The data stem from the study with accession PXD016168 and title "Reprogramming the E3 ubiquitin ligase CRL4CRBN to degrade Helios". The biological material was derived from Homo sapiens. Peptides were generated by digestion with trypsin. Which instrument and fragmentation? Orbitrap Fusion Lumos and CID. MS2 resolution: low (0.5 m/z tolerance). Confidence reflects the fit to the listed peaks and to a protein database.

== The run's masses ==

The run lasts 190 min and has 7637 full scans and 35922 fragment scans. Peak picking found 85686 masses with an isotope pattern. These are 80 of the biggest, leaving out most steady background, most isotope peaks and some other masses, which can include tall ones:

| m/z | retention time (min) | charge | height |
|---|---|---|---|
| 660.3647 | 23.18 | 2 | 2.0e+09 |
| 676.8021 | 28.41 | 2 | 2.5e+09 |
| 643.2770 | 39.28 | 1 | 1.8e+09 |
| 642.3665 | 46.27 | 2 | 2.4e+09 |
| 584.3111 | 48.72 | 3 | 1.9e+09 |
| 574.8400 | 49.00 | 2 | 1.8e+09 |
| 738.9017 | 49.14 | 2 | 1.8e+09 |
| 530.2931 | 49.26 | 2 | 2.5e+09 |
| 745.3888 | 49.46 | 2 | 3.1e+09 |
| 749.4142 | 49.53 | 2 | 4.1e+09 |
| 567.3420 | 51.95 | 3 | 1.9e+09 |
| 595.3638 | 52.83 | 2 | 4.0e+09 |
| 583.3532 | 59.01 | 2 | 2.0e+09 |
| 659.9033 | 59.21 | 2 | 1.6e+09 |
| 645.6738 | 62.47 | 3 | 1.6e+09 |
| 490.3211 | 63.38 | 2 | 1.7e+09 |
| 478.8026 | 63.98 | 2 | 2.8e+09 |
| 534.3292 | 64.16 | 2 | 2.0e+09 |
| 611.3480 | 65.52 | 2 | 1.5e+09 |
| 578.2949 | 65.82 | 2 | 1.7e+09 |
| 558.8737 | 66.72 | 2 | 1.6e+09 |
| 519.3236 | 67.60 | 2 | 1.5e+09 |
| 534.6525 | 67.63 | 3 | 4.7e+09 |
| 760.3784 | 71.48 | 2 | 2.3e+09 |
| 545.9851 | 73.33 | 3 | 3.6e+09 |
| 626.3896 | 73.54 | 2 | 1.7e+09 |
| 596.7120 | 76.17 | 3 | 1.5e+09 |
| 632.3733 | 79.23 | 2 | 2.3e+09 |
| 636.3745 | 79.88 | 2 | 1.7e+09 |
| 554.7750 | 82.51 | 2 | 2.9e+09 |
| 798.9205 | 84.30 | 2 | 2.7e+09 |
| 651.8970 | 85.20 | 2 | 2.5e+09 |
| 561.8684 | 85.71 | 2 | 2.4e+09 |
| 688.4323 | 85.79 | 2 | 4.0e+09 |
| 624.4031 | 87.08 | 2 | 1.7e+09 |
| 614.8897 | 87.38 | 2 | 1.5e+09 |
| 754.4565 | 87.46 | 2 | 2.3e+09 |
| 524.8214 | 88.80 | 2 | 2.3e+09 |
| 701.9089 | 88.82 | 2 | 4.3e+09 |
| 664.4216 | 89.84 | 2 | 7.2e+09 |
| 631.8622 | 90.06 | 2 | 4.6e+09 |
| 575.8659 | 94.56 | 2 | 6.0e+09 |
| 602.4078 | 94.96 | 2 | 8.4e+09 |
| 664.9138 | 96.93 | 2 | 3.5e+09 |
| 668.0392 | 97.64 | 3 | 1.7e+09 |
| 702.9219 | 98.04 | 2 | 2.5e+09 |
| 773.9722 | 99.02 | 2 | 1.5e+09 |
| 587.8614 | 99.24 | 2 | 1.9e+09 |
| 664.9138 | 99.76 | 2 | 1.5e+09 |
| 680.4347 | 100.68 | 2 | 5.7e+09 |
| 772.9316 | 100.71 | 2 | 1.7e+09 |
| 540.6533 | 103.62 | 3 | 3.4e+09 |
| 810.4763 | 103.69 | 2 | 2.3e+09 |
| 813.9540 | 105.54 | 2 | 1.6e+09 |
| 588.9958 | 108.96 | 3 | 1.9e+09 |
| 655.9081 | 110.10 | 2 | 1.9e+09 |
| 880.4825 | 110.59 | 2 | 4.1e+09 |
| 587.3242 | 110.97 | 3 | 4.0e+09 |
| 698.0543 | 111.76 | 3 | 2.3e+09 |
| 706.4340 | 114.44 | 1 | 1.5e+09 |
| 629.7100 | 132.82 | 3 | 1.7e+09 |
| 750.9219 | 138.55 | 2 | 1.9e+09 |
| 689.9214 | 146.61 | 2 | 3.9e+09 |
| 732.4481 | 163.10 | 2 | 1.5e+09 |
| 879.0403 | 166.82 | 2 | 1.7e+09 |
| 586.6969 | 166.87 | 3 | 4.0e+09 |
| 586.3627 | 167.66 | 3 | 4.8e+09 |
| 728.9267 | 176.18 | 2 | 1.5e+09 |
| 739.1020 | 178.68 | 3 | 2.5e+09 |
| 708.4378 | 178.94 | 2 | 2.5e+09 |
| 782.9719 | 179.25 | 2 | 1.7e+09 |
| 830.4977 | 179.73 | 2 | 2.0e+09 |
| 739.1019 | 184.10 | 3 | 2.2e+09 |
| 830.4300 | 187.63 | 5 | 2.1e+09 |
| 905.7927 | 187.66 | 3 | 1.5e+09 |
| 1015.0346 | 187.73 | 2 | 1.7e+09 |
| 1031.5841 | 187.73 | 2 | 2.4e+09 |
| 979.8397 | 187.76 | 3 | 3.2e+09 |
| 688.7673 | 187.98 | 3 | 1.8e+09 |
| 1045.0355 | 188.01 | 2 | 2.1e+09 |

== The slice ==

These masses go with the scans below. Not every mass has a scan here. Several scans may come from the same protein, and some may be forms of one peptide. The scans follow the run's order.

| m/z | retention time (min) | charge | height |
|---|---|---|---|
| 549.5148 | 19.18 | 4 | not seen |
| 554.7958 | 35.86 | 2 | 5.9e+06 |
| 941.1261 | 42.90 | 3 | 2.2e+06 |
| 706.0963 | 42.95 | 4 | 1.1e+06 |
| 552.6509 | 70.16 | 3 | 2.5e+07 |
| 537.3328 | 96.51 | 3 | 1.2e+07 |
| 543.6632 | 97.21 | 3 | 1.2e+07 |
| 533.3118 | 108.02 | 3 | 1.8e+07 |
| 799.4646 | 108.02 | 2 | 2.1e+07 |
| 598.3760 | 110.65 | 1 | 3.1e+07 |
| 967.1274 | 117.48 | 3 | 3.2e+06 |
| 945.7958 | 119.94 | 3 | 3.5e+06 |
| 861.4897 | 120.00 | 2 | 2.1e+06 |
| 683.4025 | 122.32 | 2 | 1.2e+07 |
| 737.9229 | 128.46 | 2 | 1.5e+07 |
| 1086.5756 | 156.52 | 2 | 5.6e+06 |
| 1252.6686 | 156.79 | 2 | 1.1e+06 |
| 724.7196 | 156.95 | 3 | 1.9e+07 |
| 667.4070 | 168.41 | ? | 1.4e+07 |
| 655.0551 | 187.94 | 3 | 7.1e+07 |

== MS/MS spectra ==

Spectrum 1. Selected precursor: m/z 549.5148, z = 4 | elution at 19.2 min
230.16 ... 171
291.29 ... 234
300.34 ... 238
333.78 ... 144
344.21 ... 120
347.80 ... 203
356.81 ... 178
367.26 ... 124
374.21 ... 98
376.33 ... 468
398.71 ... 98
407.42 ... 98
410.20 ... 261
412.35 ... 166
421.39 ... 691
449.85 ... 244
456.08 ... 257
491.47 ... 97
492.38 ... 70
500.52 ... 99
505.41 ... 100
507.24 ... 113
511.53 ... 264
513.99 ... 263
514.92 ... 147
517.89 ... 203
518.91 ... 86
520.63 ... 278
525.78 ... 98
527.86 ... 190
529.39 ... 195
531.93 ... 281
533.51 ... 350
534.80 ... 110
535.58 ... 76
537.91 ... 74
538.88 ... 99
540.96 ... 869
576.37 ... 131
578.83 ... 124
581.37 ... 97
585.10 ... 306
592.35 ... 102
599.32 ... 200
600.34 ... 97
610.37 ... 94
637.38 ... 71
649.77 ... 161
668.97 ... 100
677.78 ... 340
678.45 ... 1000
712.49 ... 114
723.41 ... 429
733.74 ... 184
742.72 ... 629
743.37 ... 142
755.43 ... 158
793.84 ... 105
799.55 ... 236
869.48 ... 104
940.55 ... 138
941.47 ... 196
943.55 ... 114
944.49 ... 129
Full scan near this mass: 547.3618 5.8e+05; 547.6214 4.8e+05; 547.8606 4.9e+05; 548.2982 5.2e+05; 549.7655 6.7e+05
Fragment ions: b3++ = 300.34 | b4++ = 356.81 | b1 = 367.26 | y3 = 374.21 | b5++ = 421.39 | b6++ = 449.85 | y8++ = 456.08 | y9++ = 520.63 | b8++ = 578.83 | b3-H2O = 581.37 | y10++ = 585.10 | y5-H2O = 592.35 | b3 = 599.32 | b3 13C = 600.34 | y5 = 610.37 | y12++ = 677.78 | b4 = 712.49 | y13++ = 742.72
Peptide: (tmt)-HMTLEGEEENGEVHQAR
Match confidence: 99%
From: Eukaryotic translation initiation factor 2D (EIF2D, P41214)

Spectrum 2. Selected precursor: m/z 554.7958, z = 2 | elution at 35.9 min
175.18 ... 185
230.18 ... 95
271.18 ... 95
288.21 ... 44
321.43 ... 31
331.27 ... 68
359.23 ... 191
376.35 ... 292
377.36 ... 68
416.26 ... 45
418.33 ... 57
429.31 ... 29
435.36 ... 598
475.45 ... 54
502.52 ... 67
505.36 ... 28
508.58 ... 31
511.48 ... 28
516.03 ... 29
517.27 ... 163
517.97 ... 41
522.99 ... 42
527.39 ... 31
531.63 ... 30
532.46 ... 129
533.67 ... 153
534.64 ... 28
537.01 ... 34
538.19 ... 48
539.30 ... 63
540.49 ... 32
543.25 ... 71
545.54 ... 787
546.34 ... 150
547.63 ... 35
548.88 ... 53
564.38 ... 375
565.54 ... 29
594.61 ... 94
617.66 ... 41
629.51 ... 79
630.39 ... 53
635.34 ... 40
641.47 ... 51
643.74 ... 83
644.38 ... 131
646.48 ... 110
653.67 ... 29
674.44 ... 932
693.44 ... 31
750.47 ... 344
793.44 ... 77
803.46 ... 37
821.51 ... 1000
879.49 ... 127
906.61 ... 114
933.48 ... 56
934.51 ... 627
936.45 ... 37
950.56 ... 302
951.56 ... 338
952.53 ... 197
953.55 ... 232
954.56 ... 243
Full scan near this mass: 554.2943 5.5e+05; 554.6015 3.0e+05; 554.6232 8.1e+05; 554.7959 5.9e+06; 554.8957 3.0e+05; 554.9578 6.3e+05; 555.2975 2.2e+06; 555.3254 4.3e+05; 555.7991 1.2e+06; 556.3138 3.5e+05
Fragment ions: y1 = 175.18 | y2-NH3 = 271.18 | y2 = 288.21 | a1 = 331.27 | b1 = 359.23 | b2 = 416.26 | y3-NH3 = 418.33 | y3 = 435.36 | a3 = 517.27 | b3-H2O = 527.39 | y4 = 564.38 | y4 13C = 565.54 | b4 = 674.44 | y5 = 693.44 | y6 = 750.47 | a5 = 793.44 | b5-H2O = 803.46 | b5 = 821.51 | b6 = 934.51
Peptide: (tmt)-EGEEFIR
Match confidence: 99%
From: Nuclear exosome regulator NRDE2 (NRDE2, Q9H7Z3)

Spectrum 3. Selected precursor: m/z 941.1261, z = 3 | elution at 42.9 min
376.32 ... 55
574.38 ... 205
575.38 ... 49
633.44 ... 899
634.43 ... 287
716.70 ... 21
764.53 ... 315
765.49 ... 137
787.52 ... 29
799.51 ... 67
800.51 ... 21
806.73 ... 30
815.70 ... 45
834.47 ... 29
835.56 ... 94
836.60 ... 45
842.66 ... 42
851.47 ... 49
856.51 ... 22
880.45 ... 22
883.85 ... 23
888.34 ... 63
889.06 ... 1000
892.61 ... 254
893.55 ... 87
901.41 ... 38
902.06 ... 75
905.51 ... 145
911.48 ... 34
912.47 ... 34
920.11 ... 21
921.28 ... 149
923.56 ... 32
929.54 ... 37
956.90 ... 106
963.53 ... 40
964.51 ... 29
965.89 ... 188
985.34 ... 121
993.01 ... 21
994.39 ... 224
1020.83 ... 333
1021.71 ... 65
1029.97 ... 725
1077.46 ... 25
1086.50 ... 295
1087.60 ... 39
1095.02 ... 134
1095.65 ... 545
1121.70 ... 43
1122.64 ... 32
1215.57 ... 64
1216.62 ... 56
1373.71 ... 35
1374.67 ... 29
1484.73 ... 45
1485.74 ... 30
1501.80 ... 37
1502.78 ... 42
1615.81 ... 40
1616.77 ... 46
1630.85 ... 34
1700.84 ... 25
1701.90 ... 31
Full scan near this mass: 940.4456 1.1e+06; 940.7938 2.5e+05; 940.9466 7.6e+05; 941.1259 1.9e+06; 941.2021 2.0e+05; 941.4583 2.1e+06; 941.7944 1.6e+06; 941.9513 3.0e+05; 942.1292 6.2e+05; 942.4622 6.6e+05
Fragment ions: y1 = 376.32 | b4 = 574.38 | b4 13C = 575.38 | y3 = 633.44 | y3 13C = 634.43 | y4 = 764.53 | y4 13C = 765.49 | b7 = 799.51 | b7 13C = 800.51 | b19++ = 815.70 | y5 = 835.56 | y5 13C = 836.60 | b8 = 856.51 | y6 = 892.61 | y6 13C = 893.55 | y19++ = 911.48 | b22-H2O++ = 921.28 | y7 = 963.53 | y7 13C = 964.51 | b23++ = 965.89 | b24-H2O++ = 985.34 | b24++ = 994.39 | b25-H2O++ = 1020.83 | b25++ = 1029.97 | b26++ = 1095.02 | y9 = 1121.70 | y9 13C = 1122.64 | b15 = 1373.71 | b15 13C = 1374.67 | b17 = 1501.80 | b17 13C = 1502.78 | b20 = 1700.84 | b20 13C = 1701.90
Peptide: (tmt)-AGSEPGAGSGSGAGTGAGAATGAGAMPC(cam)K(tmt)
Match confidence: 99%
From: Dual specificity protein phosphatase 7 (DUSP7, Q16829)

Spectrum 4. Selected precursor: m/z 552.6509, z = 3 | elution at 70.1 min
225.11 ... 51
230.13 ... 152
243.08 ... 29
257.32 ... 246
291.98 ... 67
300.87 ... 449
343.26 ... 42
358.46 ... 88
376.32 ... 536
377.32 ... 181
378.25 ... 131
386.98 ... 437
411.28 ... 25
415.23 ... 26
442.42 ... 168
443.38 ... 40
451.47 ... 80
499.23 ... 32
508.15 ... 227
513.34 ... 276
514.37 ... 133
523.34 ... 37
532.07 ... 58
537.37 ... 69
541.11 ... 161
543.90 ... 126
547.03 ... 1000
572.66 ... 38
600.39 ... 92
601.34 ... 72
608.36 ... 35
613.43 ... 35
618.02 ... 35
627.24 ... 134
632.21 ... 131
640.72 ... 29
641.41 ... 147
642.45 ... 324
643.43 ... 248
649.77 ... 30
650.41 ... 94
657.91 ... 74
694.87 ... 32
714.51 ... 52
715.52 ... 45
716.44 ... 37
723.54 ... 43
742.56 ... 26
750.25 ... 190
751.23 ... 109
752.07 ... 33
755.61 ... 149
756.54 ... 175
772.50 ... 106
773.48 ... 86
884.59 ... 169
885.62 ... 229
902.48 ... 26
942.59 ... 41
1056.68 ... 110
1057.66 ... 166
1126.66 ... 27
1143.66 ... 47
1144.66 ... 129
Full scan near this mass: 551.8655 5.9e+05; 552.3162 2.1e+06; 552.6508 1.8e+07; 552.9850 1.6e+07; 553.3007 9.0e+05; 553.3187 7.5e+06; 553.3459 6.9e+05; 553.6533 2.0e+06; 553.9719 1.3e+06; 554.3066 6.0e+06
Fragment ions: y2++ or b3++ = 257.32 | y3++ = 300.87 | b1 = 343.26 | y1 = 376.32 | y1 13C = 377.32 | y5++ = 386.98 | b2 or y6-H2O++ = 442.42 | y6++ = 451.47 | y7++ = 508.15 | y2 = 513.34 | precursor-H2O+++ = 547.03 | y3 = 600.39 | b4 = 642.45 | b5 = 755.61 | y5 = 772.50 | b6 = 884.59 | b8 = 1056.68
Peptide: (tmt)-LVAELEGDSHK(tmt)
Match confidence: 99%
From: FK506-binding protein-like (FKBPL, Q9UIM3)

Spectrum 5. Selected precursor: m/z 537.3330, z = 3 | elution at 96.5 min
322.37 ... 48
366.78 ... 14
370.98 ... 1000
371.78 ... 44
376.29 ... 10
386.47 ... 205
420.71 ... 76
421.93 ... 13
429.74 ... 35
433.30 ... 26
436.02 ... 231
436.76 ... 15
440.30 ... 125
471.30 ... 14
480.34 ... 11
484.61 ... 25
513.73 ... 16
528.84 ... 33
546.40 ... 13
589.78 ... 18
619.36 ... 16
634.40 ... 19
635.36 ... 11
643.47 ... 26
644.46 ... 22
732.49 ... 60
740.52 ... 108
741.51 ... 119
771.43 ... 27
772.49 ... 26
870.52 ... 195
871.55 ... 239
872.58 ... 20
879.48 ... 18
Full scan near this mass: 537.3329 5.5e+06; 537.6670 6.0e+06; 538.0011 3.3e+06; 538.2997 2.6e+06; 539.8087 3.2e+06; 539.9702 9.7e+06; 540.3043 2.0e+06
Fragment ions: y4++ = 322.37 | y5++ = 370.98 | b5++ = 386.47 | y2 = 433.30 | b6++ = 436.02 | y4 = 643.47 | y5 = 740.52 | b5 = 771.43 | b6 = 870.52
Peptide: (tmt)-SAFVHVPPLGK(tmt)
Match confidence: 99%
From: Pyroglutamyl-peptidase 1 (PGPEP1, Q9NXJ5)

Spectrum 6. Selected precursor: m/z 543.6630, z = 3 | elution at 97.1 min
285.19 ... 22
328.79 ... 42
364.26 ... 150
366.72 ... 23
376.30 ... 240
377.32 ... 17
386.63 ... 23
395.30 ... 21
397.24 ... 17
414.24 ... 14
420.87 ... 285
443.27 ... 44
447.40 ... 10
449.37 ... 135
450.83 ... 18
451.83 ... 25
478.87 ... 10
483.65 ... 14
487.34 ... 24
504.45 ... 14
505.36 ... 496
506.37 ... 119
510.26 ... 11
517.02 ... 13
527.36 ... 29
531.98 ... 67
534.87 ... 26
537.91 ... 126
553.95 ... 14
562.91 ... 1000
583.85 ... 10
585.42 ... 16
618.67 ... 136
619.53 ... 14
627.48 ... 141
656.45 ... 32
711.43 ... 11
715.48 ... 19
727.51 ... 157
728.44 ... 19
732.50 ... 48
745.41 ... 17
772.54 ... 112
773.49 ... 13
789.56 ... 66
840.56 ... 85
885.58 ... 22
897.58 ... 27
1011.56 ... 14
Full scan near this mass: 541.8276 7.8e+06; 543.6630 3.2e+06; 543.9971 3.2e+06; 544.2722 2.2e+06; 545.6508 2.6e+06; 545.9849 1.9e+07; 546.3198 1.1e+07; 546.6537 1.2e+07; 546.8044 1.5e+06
Fragment ions: b5++ = 328.79 | b6++ = 364.26 | y4++ = 366.72 | y1 = 376.30 | y1 13C = 377.32 | y5++ = 395.30 | b7++ = 420.87 | b8++ = 449.37 | y6++ = 451.83 | y2 = 505.36 | precursor-H2O+++ = 537.91 | b10++ = 562.91 | b11++ = 627.48 | b5 = 656.45 | b6 = 727.51 | b6 13C = 728.44 | y4 = 732.50 | y5-NH3 = 772.54 | y5-NH3 13C = 773.49 | y5 = 789.56 | b7 = 840.56 | y6-NH3 = 885.58 | b8 = 897.58
Peptide: (tmt)-GVAQAALGNLEK(tmt)
Match confidence: 99%
From: FK506-binding protein-like (FKBPL, Q9UIM3)

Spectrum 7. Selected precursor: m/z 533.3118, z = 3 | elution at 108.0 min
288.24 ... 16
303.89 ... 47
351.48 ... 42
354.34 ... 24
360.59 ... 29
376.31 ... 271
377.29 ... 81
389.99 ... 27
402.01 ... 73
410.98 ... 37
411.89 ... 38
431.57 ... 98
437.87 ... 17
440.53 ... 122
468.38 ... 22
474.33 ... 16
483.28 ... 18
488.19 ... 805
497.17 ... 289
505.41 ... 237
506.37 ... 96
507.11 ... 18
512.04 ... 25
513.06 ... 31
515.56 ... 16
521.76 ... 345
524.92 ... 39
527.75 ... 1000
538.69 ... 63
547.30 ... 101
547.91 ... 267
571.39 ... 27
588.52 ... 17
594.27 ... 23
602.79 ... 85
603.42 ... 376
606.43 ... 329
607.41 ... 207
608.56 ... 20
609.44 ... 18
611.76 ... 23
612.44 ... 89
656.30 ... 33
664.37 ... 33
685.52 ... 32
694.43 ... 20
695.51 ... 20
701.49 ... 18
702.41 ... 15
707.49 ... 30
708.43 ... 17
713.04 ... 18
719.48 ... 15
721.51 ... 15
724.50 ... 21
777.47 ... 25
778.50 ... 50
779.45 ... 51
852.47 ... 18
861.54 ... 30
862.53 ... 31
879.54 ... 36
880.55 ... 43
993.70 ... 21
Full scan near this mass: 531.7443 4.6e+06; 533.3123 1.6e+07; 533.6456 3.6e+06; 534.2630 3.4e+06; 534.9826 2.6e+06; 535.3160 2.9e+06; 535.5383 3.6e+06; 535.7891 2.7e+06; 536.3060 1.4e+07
Fragment ions: y3++ = 303.89 | y1 = 376.31 | y1 13C = 377.29 | y5++ = 410.98 | b6-H2O++ = 431.57 | b6++ = 440.53 | b7++ = 497.17 | y2 = 505.41 | y2 13C = 506.37 | precursor-H2O+++ = 527.75 | b8++ = 547.30 | b3 = 594.27 | b9-H2O++ = 602.79 | y3 = 606.43 | b4 = 707.49 | b4 13C = 708.43 | b5 = 778.50 | b6-H2O = 861.54 | b6-NH3 = 862.53 | b6 = 879.54
Peptide: (tmt)-NSYLATLTEK(tmt)
Match confidence: 99%
From: E3 ubiquitin-protein ligase RFWD3 (RFWD3, Q6PCD5)

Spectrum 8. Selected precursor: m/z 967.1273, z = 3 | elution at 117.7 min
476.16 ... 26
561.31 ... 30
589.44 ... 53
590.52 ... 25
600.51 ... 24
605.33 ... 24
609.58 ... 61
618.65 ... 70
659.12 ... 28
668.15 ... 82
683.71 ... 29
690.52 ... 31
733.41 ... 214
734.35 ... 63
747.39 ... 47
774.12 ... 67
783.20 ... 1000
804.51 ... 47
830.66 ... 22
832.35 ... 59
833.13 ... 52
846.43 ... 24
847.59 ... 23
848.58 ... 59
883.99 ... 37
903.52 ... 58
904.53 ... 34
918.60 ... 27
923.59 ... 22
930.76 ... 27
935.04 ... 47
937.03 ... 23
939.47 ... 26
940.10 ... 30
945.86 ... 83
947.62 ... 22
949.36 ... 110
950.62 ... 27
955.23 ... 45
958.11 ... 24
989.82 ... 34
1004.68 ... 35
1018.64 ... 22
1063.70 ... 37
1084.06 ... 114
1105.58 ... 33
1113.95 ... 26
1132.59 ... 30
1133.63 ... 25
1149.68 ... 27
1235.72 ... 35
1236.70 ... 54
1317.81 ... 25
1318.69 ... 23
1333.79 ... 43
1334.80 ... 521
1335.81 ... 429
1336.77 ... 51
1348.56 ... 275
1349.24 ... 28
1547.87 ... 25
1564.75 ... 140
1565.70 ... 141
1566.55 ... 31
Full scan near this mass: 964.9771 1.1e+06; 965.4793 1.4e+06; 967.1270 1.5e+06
Fragment ions: b3 = 589.44 | b3 13C = 590.52 | y5 = 605.33 | b11++ = 668.15 | b4 = 690.52 | y6 = 733.41 | y14++ = 783.20 | b6-H2O = 830.66 | y15++ = 832.35 | y7 = 846.43 | b6 = 848.58 | y8 = 903.52 | y8 13C = 904.53 | y17++ = 918.60 | y9 = 1004.68 | b8 = 1063.70 | y10 = 1105.58 | b10 = 1235.72 | b11-NH3 = 1317.81 | b11-NH3 13C = 1318.69 | b11 = 1334.80 | b11 13C = 1335.81 | y14 = 1564.75 | y14 13C = 1565.70
Peptide: (tmt)-FLVTSATNGDVPC(cam)SDTTGIQEDADR with an M+1 precursor
Match confidence: 85%
Other contenders: (tmt)-FLVTSATN(deam)GDVPC(cam)SDTTGIQEDADR [15%]
From: Kinase D-interacting substrate of 220 kDa (KIDINS220, Q9ULH0)

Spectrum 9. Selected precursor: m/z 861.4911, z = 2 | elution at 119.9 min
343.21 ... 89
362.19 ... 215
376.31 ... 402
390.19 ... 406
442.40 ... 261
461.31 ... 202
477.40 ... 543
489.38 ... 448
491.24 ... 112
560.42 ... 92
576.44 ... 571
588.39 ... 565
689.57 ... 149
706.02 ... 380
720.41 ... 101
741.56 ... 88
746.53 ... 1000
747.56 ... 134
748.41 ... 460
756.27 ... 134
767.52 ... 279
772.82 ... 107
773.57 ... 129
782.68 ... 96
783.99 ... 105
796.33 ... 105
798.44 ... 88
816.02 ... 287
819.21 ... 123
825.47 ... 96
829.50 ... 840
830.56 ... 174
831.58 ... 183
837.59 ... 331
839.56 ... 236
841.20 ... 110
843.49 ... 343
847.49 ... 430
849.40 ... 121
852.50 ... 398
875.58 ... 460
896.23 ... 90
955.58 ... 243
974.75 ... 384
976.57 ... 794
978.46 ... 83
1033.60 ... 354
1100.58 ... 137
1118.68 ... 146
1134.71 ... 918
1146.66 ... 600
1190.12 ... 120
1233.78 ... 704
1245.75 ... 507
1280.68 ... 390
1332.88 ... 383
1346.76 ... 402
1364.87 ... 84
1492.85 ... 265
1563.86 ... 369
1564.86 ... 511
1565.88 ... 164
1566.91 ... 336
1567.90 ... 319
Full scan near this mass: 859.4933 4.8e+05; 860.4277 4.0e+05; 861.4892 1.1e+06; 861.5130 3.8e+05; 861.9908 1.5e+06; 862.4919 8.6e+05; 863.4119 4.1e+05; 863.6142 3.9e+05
Fragment ions: a1 = 362.19 | y1 = 376.31 | b1 = 390.19 | a2 = 461.31 | y2 = 477.40 | b2 = 489.38 | a3 = 560.42 | y3 = 576.44 | b3 = 588.39 | y4 = 689.57 | a4 = 720.41 | y5 = 746.53 | y5 13C = 747.56 | b4 = 748.41 | b5-H2O = 829.50 | b5-H2O 13C = 830.56 | b5 = 847.49 | precursor-H2O++ = 852.50 | y6 = 875.58 | y7 = 974.75 | b6 = 976.57 | b7 = 1033.60 | a8 = 1118.68 | y8 = 1134.71 | b8 = 1146.66 | y9 = 1233.78 | b9 = 1245.75 | y10 = 1332.88 | b10 = 1346.76
Peptide: (tmt)-C(cam)VVC(cam)VEGIVTK(tmt)
Match confidence: 99%
From: DNA replication licensing factor MCM3 (MCM3, P25205)

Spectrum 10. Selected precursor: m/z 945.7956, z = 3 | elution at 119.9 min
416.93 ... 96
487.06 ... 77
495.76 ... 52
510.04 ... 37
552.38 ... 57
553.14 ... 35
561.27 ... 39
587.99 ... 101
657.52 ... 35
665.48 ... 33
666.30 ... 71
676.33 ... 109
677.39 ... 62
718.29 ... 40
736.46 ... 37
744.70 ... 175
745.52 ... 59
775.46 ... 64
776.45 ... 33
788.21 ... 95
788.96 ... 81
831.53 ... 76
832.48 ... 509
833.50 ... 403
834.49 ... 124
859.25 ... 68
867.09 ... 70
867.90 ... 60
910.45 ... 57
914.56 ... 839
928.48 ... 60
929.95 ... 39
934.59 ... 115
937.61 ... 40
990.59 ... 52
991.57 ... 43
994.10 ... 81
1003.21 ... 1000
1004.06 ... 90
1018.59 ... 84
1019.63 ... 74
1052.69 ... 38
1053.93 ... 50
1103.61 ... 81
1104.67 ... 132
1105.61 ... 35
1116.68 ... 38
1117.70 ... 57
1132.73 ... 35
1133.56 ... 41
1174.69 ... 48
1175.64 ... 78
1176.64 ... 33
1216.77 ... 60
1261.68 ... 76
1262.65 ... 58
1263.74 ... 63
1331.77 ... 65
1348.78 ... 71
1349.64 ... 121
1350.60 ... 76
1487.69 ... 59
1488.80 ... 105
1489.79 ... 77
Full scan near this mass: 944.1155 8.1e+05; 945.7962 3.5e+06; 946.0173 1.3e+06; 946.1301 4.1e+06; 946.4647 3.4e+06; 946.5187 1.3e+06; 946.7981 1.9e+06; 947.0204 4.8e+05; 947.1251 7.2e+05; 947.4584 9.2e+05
Fragment ions: y5++ = 416.93 | b9++ = 587.99 | y10++ = 744.70 | y11++ or b13++ = 788.21 | y12++ = 831.53 | y5 = 832.48 | y13++ = 867.09 | y14-H2O++ = 914.56 | b7 = 990.59 | y6 = 1018.59 | b8 or y17++ = 1103.61 | y7 = 1132.73 | b9 = 1174.69 | b11 = 1348.78 | y10 = 1487.69
Peptide: (tmt)-SPSEC(cam)SLIASSPEENWPAC(cam)QK(tmt)
Match confidence: 90%
From: Kinase D-interacting substrate of 220 kDa (KIDINS220, Q9ULH0)

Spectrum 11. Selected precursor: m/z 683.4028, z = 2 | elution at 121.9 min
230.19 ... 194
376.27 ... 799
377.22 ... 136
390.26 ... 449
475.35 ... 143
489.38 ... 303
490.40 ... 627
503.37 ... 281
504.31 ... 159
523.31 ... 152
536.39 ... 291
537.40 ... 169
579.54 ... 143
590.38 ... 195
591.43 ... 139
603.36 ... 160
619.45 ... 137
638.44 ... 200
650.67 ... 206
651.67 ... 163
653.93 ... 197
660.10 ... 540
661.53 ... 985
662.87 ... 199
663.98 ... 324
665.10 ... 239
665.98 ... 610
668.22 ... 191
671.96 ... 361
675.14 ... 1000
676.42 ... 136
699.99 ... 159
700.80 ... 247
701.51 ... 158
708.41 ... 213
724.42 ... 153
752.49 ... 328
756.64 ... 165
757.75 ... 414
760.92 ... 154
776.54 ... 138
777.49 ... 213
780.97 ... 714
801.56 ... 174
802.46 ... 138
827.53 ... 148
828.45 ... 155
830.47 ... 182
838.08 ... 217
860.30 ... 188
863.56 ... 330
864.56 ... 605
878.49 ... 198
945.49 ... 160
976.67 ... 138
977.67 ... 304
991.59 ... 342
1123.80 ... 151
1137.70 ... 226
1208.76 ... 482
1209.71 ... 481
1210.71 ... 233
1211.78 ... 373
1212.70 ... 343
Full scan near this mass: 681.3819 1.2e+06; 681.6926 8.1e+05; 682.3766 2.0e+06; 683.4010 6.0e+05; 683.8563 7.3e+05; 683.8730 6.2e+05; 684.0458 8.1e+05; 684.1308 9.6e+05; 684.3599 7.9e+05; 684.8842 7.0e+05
Fragment ions: y1 = 376.27 | y1 13C = 377.22 | b1 = 390.26 | a2 = 475.35 | y2 = 489.38 | b2 = 503.37 | b3 = 590.38 | y4 = 776.54 | y5 = 863.56 | y6 = 976.67
Peptide: (tmt)-C(cam)ISTWLK(tmt)
Match confidence: 98%
From: E3 ubiquitin-protein ligase RFWD3 (RFWD3, Q6PCD5)

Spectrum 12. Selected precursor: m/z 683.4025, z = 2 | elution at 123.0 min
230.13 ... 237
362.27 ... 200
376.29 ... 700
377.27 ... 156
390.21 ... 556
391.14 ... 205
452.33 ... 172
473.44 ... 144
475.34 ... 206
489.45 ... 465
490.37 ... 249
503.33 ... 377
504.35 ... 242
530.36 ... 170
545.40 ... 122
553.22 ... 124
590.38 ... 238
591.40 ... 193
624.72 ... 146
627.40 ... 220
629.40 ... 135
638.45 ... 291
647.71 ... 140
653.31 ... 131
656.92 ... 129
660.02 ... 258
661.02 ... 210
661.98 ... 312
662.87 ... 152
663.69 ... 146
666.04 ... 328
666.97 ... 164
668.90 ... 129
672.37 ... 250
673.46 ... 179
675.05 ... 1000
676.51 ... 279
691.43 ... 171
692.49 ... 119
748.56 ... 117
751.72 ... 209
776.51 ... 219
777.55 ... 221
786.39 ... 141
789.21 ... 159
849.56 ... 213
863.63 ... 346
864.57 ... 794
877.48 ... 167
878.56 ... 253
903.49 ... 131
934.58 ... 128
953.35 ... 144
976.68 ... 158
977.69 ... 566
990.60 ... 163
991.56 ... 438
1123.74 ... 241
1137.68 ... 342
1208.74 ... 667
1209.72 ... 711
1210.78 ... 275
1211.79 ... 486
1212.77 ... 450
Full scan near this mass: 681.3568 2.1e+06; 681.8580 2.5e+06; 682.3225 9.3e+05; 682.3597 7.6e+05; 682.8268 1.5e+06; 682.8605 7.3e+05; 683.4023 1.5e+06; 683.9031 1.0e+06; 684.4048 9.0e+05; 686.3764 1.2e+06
The same precursor as scan 11. Shared peaks include scan 11's b1, b2, b3, y1, y2, y4, y5 and y6.
Fragment ions: a1 = 362.27 | y1 = 376.29 | y1 13C = 377.27 | b1 = 390.21 | b1 13C = 391.14 | a2 = 475.34 | y2 = 489.45 | b2 = 503.33 | b3 = 590.38 | b4 = 691.43 | y4 = 776.51 | y5 = 863.63 | b5 = 877.48 | y6 = 976.68 | b6 = 990.60
Peptide: (tmt)-C(cam)ISTWLK(tmt)
Match confidence: 99%
From: E3 ubiquitin-protein ligase RFWD3 (RFWD3, Q6PCD5)

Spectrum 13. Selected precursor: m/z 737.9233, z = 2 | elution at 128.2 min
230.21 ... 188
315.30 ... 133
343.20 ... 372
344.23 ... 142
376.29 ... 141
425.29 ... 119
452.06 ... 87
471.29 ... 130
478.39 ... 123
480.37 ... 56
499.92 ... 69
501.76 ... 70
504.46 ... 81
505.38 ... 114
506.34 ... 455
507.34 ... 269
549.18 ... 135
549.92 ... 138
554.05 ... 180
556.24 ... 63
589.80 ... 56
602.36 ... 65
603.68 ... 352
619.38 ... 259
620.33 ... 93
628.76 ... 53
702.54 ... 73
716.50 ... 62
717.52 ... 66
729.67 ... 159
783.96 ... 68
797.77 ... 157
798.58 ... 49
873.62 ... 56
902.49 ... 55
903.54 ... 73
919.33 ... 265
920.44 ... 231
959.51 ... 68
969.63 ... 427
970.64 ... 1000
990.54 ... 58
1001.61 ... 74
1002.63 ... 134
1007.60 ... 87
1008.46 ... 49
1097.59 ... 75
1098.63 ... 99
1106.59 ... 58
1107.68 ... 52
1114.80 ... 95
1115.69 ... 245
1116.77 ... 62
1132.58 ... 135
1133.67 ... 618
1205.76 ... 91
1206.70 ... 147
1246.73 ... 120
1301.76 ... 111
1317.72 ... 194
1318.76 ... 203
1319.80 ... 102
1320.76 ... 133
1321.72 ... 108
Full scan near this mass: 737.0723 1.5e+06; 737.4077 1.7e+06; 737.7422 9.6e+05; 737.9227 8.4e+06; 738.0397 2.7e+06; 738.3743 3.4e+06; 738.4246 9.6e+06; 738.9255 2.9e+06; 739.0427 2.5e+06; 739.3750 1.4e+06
Fragment ions: a1 = 315.30 | b1 = 343.20 | a2 = 478.39 | b2 = 506.34 | y4-NH3 = 556.24 | b3 = 603.68 | b6 = 902.49 | y8 = 969.63 | b7 = 1001.61 | b8-NH3 = 1097.59 | b8 = 1114.80 | y9 = 1132.58
Peptide: (tmt)-LYPGNQVLWR
Match confidence: 99%
From: Nuclear exosome regulator NRDE2 (NRDE2, Q9H7Z3)

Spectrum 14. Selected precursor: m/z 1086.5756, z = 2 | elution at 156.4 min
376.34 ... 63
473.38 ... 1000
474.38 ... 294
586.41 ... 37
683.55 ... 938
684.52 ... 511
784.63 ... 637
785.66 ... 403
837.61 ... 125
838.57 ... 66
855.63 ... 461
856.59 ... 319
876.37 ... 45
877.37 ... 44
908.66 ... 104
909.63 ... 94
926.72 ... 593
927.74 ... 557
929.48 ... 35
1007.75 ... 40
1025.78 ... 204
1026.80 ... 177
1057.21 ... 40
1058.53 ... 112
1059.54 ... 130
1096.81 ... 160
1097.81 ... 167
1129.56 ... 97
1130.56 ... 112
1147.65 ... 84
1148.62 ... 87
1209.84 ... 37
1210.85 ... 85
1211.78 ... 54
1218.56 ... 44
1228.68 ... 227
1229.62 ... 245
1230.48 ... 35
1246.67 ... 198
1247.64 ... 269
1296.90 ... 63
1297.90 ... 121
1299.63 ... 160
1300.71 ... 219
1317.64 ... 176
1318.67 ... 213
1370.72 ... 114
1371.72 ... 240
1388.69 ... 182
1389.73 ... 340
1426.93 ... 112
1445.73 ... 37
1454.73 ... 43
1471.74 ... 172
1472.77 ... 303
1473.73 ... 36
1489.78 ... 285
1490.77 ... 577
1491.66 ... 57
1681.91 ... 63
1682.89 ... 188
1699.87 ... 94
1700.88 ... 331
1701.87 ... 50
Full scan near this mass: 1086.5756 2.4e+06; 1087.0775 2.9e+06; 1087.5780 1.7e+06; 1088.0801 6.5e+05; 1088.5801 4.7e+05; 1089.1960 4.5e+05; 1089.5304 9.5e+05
Fragment ions: y1 = 376.34 | y2 = 473.38 | y2 13C = 474.38 | y3 = 586.41 | y4 = 683.55 | y4 13C = 684.52 | y5 = 784.63 | y5 13C = 785.66 | y6-H2O = 837.61 | y6 = 855.63 | y6 13C = 856.59 | b8 = 876.37 | y7-H2O = 908.66 | y7 = 926.72 | y8 = 1025.78 | b10-H2O = 1058.53 | y9 = 1096.81 | b11-H2O = 1129.56 | b11 = 1147.65 | y10 = 1209.84 | a12 = 1218.56 | b12-H2O = 1228.68 | b12 = 1246.67 | y11 = 1296.90 | b13-H2O = 1299.63 | b13 = 1317.64 | b14-H2O = 1370.72 | b14 = 1388.69 | b15-H2O = 1471.74 | b15 = 1489.78 | b17-H2O = 1681.91 | b17 = 1699.87
Peptide: GTDEC(cam)AIESIAVAATPIPK(tmt)
Match confidence: 99%
From: Dipeptidyl peptidase 1 (CTSC, P53634)

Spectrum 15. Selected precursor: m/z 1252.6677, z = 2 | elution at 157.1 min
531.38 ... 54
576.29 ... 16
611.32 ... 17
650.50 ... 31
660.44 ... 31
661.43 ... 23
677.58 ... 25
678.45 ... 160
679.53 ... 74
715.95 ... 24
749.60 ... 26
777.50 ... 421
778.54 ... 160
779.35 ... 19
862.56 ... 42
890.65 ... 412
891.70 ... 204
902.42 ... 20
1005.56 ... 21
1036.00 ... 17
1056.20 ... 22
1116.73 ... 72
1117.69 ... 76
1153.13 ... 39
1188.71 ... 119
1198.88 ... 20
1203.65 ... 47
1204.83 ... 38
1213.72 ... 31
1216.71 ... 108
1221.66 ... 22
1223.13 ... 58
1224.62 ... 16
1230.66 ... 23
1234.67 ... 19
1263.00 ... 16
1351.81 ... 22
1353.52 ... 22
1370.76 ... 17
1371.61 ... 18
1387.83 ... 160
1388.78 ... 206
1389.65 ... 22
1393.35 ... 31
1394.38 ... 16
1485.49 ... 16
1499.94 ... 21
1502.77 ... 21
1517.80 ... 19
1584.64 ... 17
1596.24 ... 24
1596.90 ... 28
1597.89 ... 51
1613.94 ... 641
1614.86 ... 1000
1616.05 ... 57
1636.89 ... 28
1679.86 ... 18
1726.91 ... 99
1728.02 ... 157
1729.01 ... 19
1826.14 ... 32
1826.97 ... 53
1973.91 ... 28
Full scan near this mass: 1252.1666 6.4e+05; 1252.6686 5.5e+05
Fragment ions: b3 = 531.38 | y5 = 576.29 | a4 = 650.50 | b4-H2O = 660.44 | b4 = 678.45 | b4 13C = 679.53 | a5 = 749.60 | b5 = 777.50 | b5 13C = 778.54 | a6 = 862.56 | b6 = 890.65 | b6 13C = 891.70 | y9 = 1005.56 | b8 = 1116.73 | y11 = 1203.65 | y11 13C = 1204.83 | b9 = 1213.72 | y13 = 1387.83 | y15-NH3 = 1596.90 | y15 = 1613.94 | y16 = 1726.91
Peptide: (tmt)-ITSFVIPEPSPTSQTIQEGSR with an M+1 precursor
Match confidence: 85%
From: Eukaryotic translation initiation factor 2D (EIF2D, P41214)

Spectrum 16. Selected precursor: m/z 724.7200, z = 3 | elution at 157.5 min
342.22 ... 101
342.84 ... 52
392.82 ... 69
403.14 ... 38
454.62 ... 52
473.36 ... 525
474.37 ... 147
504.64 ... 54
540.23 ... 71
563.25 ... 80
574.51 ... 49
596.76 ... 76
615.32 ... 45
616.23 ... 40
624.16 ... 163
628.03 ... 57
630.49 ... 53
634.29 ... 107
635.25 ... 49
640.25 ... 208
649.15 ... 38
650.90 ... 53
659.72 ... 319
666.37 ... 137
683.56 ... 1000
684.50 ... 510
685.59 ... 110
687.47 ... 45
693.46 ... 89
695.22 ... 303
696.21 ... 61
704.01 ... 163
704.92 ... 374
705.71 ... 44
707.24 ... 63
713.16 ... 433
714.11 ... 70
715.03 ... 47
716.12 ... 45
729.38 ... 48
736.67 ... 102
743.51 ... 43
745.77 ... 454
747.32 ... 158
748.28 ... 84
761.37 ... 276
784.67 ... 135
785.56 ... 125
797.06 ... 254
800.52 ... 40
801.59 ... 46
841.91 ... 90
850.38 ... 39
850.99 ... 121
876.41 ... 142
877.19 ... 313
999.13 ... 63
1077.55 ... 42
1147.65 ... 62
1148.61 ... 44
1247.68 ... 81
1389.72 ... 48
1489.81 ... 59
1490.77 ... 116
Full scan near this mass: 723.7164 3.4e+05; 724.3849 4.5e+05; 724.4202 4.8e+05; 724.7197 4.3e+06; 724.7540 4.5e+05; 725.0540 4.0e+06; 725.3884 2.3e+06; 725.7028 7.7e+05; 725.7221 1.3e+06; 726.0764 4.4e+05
Same neutral mass as scan 14, in a different charge state. The peaks in common include that scan's b8, b11, b15, y2, y4 and y5.
Fragment ions: y4++ = 342.22 | y5++ = 392.82 | b4 = 403.14 | y2 = 473.36 | y2 13C = 474.37 | b5 = 563.25 | b11++ = 574.51 | b12++ = 624.16 | b6 = 634.29 | b6 13C = 635.25 | y11++ = 649.15 | b13++ = 659.72 | y4 = 683.56 | y4 13C = 684.50 | b14++ = 695.22 | y12++ = 713.16 | b7-H2O = 729.38 | b15-H2O++ = 736.67 | b15++ = 745.77 | b7 = 747.32 | b7 13C = 748.28 | y5 = 784.67 | b17++ = 850.38 | b8 = 876.41 | b11 = 1147.65 | b11 13C = 1148.61 | b15 = 1489.81
Peptide: GTDEC(cam)AIESIAVAATPIPK(tmt)
Match confidence: 99%
From: Dipeptidyl peptidase 1 (CTSC, P53634)

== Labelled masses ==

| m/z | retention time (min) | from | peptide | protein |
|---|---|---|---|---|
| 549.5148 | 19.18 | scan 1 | (tmt)-HMTLEGEEENGEVHQAR | EIF2D |
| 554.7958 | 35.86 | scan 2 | (tmt)-EGEEFIR | NRDE2 |
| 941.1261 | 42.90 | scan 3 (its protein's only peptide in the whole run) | (tmt)-AGSEPGAGSGSGAGTGAGAATGAGAMPC(cam)K(tmt) | DUSP7 (rests on one peptide) |
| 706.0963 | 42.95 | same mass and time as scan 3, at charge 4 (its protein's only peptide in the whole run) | (tmt)-AGSEPGAGSGSGAGTGAGAATGAGAMPC(cam)K(tmt) | DUSP7 (rests on one peptide) |
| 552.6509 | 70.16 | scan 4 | (tmt)-LVAELEGDSHK(tmt) | FKBPL |
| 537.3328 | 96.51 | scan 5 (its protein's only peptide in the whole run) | (tmt)-SAFVHVPPLGK(tmt) | PGPEP1 (rests on one peptide) |
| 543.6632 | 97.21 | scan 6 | (tmt)-GVAQAALGNLEK(tmt) | FKBPL |
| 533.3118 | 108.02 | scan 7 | (tmt)-NSYLATLTEK(tmt) | RFWD3 |
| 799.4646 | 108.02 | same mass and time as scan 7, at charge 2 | (tmt)-NSYLATLTEK(tmt) | RFWD3 |
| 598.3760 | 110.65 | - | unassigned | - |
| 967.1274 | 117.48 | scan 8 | (tmt)-FLVTSATNGDVPC(cam)SDTTGIQEDADR with an M+1 precursor | KIDINS220 |
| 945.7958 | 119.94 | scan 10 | (tmt)-SPSEC(cam)SLIASSPEENWPAC(cam)QK(tmt) | KIDINS220 |
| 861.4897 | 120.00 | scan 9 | (tmt)-C(cam)VVC(cam)VEGIVTK(tmt) | MCM3 |
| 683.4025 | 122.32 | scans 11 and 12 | (tmt)-C(cam)ISTWLK(tmt) | RFWD3 |
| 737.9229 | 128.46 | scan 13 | (tmt)-LYPGNQVLWR | NRDE2 |
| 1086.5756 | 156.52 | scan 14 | GTDEC(cam)AIESIAVAATPIPK(tmt) | CTSC |
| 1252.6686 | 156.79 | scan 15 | (tmt)-ITSFVIPEPSPTSQTIQEGSR with an M+1 precursor | EIF2D |
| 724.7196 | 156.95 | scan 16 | GTDEC(cam)AIESIAVAATPIPK(tmt) | CTSC |
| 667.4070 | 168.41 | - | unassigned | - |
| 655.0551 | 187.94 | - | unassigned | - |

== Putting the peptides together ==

- Scans 1 and 15: 2 peptides of Eukaryotic translation initiation factor 2D (EIF2D, P41214). These scans cover residues 217-233 and 352-372 of its 584 residues.
- Scans 2 and 13: 2 peptides of Nuclear exosome regulator NRDE2 (NRDE2, Q9H7Z3). These scans cover residues 708-714 and 993-1002 of its 1164 residues.
- Scans 4 and 6: 2 peptides of FK506-binding protein-like (FKBPL, Q9UIM3). These scans cover residues 69-79 and 293-304 of its 349 residues.
- Scans 7, 11 and 12: 2 peptides of E3 ubiquitin-protein ligase RFWD3 (RFWD3, Q6PCD5). These scans cover residues 315-321 and 757-766 of its 774 residues.
- Scans 8 and 10: 2 peptides of Kinase D-interacting substrate of 220 kDa (KIDINS220, Q9ULH0). These scans cover residues 855-879 and 1652-1672 of its 1771 residues.